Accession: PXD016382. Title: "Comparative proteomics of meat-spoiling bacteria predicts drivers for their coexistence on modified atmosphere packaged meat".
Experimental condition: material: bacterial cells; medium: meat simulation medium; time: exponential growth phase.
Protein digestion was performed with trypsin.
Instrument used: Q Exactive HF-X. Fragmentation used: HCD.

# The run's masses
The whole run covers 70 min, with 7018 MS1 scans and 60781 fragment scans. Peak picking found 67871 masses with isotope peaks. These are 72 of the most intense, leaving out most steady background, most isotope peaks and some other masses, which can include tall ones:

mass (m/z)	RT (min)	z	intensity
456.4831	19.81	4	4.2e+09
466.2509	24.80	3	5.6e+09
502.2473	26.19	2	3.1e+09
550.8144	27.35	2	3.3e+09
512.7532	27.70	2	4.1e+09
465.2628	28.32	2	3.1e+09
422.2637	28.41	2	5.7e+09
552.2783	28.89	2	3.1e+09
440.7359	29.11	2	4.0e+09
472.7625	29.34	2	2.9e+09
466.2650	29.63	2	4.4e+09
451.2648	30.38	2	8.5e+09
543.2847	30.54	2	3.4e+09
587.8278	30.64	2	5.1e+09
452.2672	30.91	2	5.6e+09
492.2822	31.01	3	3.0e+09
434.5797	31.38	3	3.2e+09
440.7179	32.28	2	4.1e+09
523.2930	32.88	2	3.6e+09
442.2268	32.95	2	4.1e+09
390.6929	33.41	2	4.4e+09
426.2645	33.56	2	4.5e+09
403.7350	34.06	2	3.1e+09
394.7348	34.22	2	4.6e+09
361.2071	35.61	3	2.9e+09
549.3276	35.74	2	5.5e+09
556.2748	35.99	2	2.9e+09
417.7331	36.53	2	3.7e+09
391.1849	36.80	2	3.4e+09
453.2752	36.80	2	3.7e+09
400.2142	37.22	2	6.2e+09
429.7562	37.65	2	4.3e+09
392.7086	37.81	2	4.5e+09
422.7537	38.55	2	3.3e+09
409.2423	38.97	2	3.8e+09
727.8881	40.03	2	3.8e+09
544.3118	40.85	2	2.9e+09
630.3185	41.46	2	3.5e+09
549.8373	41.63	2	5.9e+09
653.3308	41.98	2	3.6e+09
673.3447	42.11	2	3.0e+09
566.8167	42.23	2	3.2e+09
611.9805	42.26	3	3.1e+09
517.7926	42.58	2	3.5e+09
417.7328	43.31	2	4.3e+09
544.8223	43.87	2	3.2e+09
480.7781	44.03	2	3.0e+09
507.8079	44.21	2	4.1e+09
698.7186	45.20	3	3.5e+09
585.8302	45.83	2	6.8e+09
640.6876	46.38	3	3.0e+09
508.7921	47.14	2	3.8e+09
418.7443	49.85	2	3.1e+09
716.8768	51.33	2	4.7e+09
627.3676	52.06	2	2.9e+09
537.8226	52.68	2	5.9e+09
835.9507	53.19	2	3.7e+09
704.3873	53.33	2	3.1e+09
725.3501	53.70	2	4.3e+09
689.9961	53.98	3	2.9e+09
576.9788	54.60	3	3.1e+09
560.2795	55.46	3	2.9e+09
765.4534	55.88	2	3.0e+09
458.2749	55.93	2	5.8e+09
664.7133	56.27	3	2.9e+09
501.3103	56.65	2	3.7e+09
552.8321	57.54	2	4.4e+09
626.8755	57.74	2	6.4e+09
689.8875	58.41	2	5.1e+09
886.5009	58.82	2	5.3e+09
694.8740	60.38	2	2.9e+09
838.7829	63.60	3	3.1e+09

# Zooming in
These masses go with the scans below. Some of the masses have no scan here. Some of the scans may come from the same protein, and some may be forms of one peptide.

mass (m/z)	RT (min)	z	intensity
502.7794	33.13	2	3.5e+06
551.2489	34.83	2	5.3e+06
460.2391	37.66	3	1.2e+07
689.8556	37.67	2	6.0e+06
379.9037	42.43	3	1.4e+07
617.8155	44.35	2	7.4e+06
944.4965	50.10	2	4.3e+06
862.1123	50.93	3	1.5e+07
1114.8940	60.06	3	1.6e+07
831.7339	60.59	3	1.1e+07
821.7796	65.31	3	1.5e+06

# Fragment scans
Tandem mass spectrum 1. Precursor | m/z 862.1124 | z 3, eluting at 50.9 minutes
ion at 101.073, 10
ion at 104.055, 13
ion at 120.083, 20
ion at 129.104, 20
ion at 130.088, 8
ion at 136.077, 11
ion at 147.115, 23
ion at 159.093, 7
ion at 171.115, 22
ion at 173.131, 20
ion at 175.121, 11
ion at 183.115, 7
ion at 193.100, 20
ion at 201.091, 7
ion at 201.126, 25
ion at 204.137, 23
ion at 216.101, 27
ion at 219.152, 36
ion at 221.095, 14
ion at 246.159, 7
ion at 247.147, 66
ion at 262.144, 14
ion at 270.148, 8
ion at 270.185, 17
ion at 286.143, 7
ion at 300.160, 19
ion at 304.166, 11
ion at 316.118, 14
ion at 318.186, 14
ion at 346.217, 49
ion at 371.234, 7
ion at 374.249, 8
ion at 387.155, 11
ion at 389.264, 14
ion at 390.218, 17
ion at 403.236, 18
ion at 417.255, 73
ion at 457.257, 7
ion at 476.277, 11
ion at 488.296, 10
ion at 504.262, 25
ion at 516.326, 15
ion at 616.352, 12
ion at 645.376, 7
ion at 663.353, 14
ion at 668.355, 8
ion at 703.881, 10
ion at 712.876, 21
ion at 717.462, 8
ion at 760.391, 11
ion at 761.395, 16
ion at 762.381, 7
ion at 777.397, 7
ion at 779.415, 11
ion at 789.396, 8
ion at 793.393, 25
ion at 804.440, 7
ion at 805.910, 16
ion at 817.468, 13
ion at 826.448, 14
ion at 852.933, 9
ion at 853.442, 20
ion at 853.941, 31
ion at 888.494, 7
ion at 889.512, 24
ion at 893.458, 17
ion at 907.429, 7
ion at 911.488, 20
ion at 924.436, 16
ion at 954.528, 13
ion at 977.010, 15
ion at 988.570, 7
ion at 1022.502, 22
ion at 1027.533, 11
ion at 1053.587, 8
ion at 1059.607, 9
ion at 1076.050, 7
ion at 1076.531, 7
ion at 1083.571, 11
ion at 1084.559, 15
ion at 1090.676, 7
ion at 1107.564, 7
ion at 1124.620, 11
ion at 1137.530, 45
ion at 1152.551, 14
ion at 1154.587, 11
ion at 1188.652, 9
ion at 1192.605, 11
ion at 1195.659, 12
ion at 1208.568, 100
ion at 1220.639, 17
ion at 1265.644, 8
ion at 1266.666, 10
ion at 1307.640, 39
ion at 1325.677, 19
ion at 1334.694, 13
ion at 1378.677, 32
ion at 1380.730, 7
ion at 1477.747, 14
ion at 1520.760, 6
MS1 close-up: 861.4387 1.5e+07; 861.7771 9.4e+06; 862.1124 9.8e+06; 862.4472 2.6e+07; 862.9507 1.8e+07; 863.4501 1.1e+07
ID: VTSQNTMVDVQNAAANLHNVTIDK as its M+1 isotope (very high, 98%)
Annotation:
101.073 immonium Q
104.055 immonium M
129.104 y1-H2O
130.088 y1-NH3
147.115 y1
173.131 a2
183.115 b2-H2O
201.126 b2
262.144 y2
270.148 b3-H2O
476.277 y4
804.440 y15^2+
826.448 y7
853.442 y16-NH3^2+
853.941 y16-NH3^2+ iso1
911.488 y17^2+
977.010 y18^2+
1027.533 y19^2+
1053.587 y9
1076.050 y20-NH3^2+
1084.559 y20^2+
1124.620 y10
1195.659 y11
1380.730 y13

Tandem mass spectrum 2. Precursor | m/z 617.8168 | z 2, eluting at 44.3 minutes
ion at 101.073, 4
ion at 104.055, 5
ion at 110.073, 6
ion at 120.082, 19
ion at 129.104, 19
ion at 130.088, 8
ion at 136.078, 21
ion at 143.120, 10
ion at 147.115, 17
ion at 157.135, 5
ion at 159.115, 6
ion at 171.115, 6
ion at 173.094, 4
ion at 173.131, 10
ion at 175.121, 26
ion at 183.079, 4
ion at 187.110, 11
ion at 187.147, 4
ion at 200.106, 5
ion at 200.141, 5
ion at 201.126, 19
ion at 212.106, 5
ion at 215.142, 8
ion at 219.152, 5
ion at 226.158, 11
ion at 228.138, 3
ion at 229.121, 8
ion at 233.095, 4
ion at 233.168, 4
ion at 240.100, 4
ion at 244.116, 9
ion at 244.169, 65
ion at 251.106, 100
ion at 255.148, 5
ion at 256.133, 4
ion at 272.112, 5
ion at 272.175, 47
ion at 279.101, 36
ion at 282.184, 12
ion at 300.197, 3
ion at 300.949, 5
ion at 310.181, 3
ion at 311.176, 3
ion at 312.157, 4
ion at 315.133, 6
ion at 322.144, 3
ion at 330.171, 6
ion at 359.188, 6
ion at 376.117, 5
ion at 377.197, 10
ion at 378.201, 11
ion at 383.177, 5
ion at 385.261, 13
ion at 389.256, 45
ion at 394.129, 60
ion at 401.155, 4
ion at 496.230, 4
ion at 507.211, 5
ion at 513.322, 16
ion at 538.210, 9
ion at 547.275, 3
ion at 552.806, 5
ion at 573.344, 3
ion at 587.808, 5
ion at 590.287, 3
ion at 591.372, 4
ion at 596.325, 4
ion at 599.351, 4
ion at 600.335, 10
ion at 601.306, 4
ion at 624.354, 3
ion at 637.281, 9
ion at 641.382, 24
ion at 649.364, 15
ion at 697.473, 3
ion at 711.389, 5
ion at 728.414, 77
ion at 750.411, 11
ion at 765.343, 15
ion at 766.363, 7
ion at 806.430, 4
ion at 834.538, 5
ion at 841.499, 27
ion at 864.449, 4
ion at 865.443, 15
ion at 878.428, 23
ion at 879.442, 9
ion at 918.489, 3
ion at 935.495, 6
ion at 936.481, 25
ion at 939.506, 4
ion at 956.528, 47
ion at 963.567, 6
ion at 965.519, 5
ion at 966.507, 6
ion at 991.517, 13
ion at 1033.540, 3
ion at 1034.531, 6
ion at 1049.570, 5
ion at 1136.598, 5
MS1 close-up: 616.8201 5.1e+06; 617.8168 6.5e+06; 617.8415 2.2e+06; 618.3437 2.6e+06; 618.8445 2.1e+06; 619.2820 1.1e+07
ID: DYDLSQQLPR (very high, 99%)
Annotation:
101.073 immonium Q
136.078 immonium Y
173.131 int. LS-CO
175.121 y1
201.126 int. LS
229.121 int. DL
251.106 a2
255.148 y2-NH3
272.175 y2
279.101 b2
376.117 b3-H2O
385.261 y3
394.129 b3
507.211 b4
513.322 y4
624.354 y5-NH3
641.382 y5
711.389 y6-NH3
728.414 y6
841.499 y7
939.506 y8-NH3
956.528 y8
Looks chimeric with: VSIANTPELYK [z=2] - y1 147.115, b2 187.110, b3 300.197, y2 310.181, y5 649.364, y6 750.411, y8 935.495

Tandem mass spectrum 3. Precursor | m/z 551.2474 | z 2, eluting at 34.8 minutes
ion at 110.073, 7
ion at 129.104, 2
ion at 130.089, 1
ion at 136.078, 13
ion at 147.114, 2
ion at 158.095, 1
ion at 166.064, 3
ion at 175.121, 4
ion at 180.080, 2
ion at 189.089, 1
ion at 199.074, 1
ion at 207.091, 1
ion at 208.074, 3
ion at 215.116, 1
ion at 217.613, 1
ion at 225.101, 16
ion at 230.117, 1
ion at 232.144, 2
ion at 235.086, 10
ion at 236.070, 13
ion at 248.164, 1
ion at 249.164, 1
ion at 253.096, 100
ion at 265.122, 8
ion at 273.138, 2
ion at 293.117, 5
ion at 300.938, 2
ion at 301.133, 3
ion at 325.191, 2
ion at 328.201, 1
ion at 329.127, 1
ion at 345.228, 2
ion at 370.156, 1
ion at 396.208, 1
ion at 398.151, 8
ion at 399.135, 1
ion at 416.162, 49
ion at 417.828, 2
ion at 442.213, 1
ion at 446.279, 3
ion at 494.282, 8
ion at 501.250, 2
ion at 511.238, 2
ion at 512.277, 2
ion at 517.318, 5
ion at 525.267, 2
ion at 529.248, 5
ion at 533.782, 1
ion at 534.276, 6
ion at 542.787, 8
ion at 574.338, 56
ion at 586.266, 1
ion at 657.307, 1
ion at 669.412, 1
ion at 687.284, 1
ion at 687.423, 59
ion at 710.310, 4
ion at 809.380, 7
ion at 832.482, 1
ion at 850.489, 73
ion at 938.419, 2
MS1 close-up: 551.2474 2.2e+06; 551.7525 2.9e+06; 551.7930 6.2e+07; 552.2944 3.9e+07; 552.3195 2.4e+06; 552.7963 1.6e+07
ID: YEVTDDMTK (high, 90%)
Annotation:
129.104 y1-H2O
130.089 y1-NH3
136.078 immonium Y
147.114 y1
248.164 y2
265.122 a2
293.117 b2
710.310 y6
809.380 y7
938.419 y8
Looks chimeric with: DHYIGATIGR [z=2] - y1 175.121, y2 232.144, b2 253.096, y3 345.228, b3 416.162, y4 446.279, y5 517.318, b4 529.248, y6 574.338, b5 586.266, b6 657.307, y7 687.423, y8 850.489

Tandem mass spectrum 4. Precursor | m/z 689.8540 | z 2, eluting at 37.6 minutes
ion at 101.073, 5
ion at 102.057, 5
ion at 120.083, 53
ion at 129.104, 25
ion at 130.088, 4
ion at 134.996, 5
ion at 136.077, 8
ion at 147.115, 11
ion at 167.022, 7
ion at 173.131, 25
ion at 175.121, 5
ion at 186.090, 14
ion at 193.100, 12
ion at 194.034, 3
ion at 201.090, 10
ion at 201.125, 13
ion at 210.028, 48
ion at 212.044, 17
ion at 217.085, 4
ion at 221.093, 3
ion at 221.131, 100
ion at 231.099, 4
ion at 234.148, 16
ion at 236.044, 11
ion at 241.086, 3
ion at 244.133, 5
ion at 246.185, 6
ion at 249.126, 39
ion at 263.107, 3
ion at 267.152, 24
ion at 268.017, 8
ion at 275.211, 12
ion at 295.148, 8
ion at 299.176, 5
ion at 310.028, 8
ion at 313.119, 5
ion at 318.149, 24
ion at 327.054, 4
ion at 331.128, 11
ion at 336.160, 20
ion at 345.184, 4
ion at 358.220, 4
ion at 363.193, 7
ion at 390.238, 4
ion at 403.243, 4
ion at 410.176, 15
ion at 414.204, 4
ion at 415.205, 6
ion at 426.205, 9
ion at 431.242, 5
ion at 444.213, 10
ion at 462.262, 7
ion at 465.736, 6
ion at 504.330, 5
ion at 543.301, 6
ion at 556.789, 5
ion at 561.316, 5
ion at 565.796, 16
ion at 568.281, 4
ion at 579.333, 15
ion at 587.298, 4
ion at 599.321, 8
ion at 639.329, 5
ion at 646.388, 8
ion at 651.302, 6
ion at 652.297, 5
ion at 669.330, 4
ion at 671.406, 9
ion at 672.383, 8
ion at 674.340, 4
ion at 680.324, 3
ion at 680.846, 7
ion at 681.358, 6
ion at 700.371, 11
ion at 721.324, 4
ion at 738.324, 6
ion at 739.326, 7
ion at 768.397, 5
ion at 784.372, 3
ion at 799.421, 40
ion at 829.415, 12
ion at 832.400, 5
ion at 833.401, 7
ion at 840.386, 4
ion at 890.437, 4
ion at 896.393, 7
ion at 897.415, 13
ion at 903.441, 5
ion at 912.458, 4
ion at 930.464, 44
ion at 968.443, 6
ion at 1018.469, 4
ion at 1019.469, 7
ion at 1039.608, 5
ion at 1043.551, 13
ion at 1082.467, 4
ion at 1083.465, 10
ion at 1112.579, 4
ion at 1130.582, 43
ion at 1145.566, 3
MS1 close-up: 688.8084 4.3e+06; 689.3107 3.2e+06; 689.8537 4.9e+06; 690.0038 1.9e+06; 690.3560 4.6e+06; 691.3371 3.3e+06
ID: TFSITETHVESK (very high, 99%)
Annotation:
102.057 immonium E
120.083 immonium F
129.104 y1-H2O
130.088 y1-NH3
147.115 y1
173.131 int. SI-CO
201.125 int. SI
217.085 int. ES
221.131 a2
231.099 int. TE
234.148 y2
249.126 b2
318.149 b3-H2O
336.160 b3
345.184 y3-H2O
363.193 y3
462.262 y4
465.736 y8^2+
556.789 y10-H2O^2+
565.796 y10^2+
599.321 y5
639.329 y11^2+
680.846 precursor-H2O^2+
700.371 y6
829.415 y7
912.458 y8-H2O
930.464 y8
1043.551 y9
1112.579 y10-H2O
1130.582 y10
1145.566 b10

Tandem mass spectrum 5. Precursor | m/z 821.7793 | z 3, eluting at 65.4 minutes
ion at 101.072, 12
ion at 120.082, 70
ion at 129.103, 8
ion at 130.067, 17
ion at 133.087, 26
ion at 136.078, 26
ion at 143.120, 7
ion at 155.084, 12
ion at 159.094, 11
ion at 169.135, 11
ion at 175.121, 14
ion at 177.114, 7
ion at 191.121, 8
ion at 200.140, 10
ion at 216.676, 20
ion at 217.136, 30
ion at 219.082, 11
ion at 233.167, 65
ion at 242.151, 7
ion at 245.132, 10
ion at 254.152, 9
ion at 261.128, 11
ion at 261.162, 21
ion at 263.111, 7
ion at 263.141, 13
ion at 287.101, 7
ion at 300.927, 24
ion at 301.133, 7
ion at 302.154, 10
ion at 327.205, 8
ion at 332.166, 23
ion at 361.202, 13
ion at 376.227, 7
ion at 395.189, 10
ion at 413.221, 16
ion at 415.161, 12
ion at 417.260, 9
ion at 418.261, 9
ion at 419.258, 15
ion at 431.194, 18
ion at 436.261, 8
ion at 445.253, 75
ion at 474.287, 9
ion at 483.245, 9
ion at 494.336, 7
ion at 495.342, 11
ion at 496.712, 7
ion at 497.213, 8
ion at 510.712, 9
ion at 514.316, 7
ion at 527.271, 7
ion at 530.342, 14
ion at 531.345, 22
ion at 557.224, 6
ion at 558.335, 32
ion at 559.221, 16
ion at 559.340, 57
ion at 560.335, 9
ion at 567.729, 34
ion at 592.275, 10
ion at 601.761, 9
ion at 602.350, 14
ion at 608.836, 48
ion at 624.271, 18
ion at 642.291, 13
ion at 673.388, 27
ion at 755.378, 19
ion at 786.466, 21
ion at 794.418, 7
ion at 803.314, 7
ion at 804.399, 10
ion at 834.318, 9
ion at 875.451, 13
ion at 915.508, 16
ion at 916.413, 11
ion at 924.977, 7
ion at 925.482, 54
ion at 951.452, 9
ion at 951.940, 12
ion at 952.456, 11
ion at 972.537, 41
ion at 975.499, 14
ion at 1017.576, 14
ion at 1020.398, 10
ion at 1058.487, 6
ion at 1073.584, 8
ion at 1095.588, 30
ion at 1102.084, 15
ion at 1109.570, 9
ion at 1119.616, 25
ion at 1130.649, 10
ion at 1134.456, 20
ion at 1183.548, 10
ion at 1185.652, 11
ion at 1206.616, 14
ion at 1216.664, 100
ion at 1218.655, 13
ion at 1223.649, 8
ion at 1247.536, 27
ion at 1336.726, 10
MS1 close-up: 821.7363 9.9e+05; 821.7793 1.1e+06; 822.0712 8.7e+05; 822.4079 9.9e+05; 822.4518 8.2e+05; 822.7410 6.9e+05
ID: FLGPVTVYSYLQGIGIINDHEK (very high, 99%)
Annotation:
101.072 immonium Q
120.082 immonium F
129.103 y1-H2O
130.067 y2-NH3^2+
136.078 immonium Y
233.167 a2
254.152 int. GPV
261.162 b2
413.221 y3
624.271 y5-H2O
642.291 y5
755.378 y6
875.451 y15^2+
924.977 y16^2+
925.482 y8
1073.584 y19^2+
1095.588 y10
1102.084 y20^2+
1109.570 b10-H2O
1206.616 y11-NH3
1223.649 y11
1336.726 y12

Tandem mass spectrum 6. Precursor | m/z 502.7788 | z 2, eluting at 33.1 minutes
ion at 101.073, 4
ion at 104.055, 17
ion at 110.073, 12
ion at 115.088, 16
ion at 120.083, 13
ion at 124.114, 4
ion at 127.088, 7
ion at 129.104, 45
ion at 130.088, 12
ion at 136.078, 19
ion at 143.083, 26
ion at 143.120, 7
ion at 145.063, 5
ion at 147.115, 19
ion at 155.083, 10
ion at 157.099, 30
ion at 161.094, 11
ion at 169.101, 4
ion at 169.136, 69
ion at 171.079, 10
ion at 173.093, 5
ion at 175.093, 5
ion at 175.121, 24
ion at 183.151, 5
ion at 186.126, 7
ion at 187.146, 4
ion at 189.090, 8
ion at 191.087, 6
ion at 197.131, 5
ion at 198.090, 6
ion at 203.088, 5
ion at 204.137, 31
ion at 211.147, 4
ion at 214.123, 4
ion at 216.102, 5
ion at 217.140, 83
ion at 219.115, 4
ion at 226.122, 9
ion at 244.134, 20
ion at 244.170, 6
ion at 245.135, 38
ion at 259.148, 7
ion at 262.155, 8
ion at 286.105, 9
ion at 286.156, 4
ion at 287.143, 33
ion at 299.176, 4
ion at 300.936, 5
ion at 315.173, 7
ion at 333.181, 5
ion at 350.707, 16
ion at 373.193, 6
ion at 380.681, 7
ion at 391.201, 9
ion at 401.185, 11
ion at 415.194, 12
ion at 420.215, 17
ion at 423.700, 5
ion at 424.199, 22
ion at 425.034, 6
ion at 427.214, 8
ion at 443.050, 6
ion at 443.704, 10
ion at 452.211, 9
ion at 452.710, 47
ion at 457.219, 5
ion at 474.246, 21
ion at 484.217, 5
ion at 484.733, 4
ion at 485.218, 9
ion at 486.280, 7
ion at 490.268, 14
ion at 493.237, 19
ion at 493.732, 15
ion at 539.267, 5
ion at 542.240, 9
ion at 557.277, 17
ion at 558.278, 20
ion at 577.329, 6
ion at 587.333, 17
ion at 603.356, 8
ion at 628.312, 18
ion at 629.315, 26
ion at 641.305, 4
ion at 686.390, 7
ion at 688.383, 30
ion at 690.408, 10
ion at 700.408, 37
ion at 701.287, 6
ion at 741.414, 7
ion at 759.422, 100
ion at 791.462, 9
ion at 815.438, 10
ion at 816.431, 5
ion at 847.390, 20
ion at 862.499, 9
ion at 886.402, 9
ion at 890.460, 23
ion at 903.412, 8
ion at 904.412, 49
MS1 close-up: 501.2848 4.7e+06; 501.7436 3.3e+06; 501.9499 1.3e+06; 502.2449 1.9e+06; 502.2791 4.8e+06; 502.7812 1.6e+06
ID: IMATINNAR as its M+1 isotope (very high, 99%)
Annotation:
104.055 immonium M
175.121 y1
217.140 a2
245.135 b2
457.219 y4-NH3
474.246 y4
587.333 y5
688.383 y6
741.414 y7-H2O
759.422 y7
890.460 y8

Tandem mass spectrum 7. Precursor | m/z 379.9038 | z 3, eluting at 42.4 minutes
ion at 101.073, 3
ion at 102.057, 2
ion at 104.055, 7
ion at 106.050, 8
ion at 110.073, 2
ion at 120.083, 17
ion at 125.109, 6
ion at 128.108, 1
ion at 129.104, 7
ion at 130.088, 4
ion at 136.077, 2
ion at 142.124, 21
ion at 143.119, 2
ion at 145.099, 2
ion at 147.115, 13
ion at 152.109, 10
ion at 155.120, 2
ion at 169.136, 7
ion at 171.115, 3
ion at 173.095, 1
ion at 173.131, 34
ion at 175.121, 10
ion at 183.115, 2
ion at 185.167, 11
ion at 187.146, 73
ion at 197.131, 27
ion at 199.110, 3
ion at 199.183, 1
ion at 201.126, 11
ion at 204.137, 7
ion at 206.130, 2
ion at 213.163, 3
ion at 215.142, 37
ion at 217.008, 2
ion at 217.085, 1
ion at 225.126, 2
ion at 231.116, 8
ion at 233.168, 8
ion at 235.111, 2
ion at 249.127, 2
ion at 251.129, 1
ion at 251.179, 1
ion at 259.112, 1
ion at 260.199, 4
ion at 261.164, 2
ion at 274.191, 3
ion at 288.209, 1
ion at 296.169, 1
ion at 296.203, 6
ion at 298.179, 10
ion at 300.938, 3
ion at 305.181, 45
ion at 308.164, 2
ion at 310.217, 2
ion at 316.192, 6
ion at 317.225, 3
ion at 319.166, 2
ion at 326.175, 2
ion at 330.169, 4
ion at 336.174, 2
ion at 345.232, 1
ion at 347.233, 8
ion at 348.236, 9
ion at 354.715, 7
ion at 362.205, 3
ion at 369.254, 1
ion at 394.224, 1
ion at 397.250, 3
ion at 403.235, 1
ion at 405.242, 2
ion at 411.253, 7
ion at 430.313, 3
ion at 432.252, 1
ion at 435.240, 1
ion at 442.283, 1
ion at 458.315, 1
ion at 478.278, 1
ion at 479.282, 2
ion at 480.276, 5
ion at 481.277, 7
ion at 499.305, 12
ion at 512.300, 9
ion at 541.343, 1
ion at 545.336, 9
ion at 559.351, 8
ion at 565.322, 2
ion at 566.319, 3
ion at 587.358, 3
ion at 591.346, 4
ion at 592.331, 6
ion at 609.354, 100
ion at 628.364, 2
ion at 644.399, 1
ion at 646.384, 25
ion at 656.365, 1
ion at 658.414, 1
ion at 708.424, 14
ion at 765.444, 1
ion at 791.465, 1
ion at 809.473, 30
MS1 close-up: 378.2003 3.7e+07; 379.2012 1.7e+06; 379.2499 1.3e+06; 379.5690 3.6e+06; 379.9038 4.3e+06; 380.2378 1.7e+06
ID: LTITVPTHVR as its M+1 isotope (very high, 99%)
Annotation:
110.073 immonium H
171.115 int. PT-CO
173.131 int. TV-CO
175.121 y1
183.115 int. TV-H2O
187.146 a2
197.131 b2-H2O
199.110 int. PT
201.126 int. TV
206.130 y3^2+
215.142 b2
274.191 y2
298.179 int. TVP
305.181 y5^2+
310.217 b3-H2O
316.192 int. TIT
336.174 int. PTH
354.715 y6^2+
394.224 y3-NH3
405.242 y7^2+
411.253 y3
435.240 int. VPTH
512.300 y4
591.346 y5-H2O
592.331 y5-NH3
609.354 y5
708.424 y6
791.465 y7-H2O
809.473 y7

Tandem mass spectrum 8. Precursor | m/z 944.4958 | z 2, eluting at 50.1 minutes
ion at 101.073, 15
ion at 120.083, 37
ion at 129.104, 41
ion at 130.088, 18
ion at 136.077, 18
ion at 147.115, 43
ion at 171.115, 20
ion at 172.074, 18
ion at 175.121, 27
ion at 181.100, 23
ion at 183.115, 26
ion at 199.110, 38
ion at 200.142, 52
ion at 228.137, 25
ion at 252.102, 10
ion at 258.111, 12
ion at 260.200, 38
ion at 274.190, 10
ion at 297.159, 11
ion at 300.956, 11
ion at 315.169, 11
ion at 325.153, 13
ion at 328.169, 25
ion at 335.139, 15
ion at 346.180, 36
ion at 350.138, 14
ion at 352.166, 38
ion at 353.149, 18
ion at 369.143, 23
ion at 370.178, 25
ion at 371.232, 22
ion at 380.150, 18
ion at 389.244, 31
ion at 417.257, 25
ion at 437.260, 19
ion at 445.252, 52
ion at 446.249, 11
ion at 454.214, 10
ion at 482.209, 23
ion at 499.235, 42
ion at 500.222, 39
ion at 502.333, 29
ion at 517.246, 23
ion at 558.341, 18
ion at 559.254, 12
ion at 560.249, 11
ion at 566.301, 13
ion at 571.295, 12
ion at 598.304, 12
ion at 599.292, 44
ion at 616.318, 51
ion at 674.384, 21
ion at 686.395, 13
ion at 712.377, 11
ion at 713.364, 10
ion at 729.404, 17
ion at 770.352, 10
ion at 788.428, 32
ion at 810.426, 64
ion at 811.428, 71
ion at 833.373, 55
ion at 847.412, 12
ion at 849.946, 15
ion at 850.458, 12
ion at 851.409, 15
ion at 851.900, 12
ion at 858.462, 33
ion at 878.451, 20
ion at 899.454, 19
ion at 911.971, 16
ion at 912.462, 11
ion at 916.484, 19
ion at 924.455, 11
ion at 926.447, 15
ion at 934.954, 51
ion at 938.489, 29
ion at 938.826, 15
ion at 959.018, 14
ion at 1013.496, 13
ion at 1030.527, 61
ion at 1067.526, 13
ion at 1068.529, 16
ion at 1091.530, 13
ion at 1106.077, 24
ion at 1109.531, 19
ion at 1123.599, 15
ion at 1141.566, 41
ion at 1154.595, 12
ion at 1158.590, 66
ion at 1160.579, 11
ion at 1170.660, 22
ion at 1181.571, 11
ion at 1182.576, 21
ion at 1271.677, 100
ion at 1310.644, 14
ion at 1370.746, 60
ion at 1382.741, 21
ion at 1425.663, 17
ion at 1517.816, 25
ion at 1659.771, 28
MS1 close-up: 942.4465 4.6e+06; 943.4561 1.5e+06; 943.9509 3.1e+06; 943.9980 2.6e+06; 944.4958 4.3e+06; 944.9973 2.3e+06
ID: GNPTFVIQNQNGDIEIK as its M+1 isotope (very high, 99%)
Annotation:
101.073 immonium Q
120.083 immonium F
129.104 y1-H2O
130.088 y1-NH3
147.115 y1
171.115 int. PT-CO
172.074 b2
181.100 int. PT-H2O
199.110 int. PT
252.102 b3-NH3
260.200 y2
328.169 int. PTF-H2O
346.180 int. PTF
352.166 b4-H2O
353.149 b4-NH3
370.178 b4
371.232 y3-H2O
389.244 y3
445.252 int. PTFV
499.235 b5-H2O
500.222 b5-NH3
502.333 y4
517.246 b5
598.304 b6-H2O
599.292 b6-NH3
616.318 b6
674.384 y6
686.395 int. PTFVIQ
712.377 b7-NH3
729.404 b7
788.428 y7
849.946 y15-NH3^2+
858.462 y15^2+
899.454 y8-NH3
916.484 y8
1013.496 y9-NH3
1030.527 y9
1141.566 y10-NH3
1158.590 y10
1271.677 y11
1370.746 y12
1517.816 y13

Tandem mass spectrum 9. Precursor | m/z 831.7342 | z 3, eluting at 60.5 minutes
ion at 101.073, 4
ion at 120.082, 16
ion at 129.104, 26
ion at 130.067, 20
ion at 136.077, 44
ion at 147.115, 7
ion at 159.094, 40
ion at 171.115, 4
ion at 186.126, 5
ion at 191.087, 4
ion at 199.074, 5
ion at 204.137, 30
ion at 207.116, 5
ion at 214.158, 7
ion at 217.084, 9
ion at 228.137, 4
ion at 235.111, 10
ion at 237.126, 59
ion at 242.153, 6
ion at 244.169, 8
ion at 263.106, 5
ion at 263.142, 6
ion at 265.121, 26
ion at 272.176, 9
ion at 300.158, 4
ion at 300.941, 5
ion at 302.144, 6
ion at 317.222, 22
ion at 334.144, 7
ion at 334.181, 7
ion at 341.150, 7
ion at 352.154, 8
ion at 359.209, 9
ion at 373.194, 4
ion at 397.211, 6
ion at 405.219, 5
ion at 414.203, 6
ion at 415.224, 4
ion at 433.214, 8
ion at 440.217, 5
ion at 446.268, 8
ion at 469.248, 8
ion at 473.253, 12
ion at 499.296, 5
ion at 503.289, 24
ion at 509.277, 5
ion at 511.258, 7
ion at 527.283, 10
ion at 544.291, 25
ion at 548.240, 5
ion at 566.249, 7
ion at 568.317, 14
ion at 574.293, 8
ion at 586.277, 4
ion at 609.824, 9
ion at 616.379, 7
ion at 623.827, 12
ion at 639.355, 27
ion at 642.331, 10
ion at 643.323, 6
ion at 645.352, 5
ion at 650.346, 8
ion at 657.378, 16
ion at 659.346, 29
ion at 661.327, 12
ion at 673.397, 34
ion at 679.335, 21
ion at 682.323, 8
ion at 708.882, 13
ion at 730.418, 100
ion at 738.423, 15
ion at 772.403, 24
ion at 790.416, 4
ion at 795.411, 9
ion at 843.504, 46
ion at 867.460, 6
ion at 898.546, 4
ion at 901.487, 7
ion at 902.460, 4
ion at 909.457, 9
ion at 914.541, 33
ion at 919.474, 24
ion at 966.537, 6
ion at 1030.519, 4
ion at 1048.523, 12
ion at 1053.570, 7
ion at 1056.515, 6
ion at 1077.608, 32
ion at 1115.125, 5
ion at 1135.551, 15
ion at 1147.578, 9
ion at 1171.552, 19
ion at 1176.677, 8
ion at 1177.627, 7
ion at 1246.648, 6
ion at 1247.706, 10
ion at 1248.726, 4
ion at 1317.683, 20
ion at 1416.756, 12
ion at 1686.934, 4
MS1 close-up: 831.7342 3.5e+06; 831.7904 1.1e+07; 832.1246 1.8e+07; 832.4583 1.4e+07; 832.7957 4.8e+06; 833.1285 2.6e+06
ID: TDDHTILNFDWSEFDIANSPR (high, 90%)
Annotation:
120.082 immonium F
159.094 immonium W
199.074 b2-H2O
217.084 b2
237.126 y4^2+
272.176 y2
300.158 int. DIA
359.209 y3
414.203 int. DIAN
473.253 y4
544.291 y5
657.378 y6
661.327 y11^2+
772.403 y7
902.460 y8-NH3
919.474 y8
1030.519 y9-H2O
1048.523 y9
1135.551 y10

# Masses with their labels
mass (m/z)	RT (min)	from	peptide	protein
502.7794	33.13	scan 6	IMATINNAR as its M+1 isotope	DNA-3-methyladenine glycosylase I (A0AB35G083)
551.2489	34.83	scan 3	YEVTDDMTK	DNA-3-methyladenine glycosylase I (A0AB35G083)
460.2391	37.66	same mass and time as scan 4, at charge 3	TFSITETHVESK	DUF4097 family beta strand repeat protein (A0AB35FY60)
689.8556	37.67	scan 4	TFSITETHVESK	DUF4097 family beta strand repeat protein (A0AB35FY60)
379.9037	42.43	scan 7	LTITVPTHVR as its M+1 isotope	DUF4097 family beta strand repeat protein (A0AB35FY60)
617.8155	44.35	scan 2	DYDLSQQLPR	DUF4097 family beta strand repeat protein (A0AB35FY60)
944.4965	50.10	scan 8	GNPTFVIQNQNGDIEIK as its M+1 isotope	DUF4097 family beta strand repeat protein (A0AB35FY60)
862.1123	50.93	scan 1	VTSQNTMVDVQNAAANLHNVTIDK as its M+1 isotope	DUF4097 family beta strand repeat protein (A0AB35FY60)
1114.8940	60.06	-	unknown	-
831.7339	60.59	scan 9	TDDHTILNFDWSEFDIANSPR	DUF4097 family beta strand repeat protein (A0AB35FY60)
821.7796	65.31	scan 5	FLGPVTVYSYLQGIGIINDHEK	DNA-3-methyladenine glycosylase I (A0AB35G083)

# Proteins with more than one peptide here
- Scans 1, 2, 4, 7, 8 and 9: 6 peptides of DUF4097 family beta strand repeat protein (KII88_02240, A0AB35FY60). These scans cover residues 47-56, 80-91, 109-139, 176-199 and 279-295 of its 295 residues.
- Scans 3, 5 and 6: 3 peptides of DNA-3-methyladenine glycosylase I (KII88_07315, A0AB35G083). These scans cover residues 15-23, 101-109 and 165-186 of its 194 residues.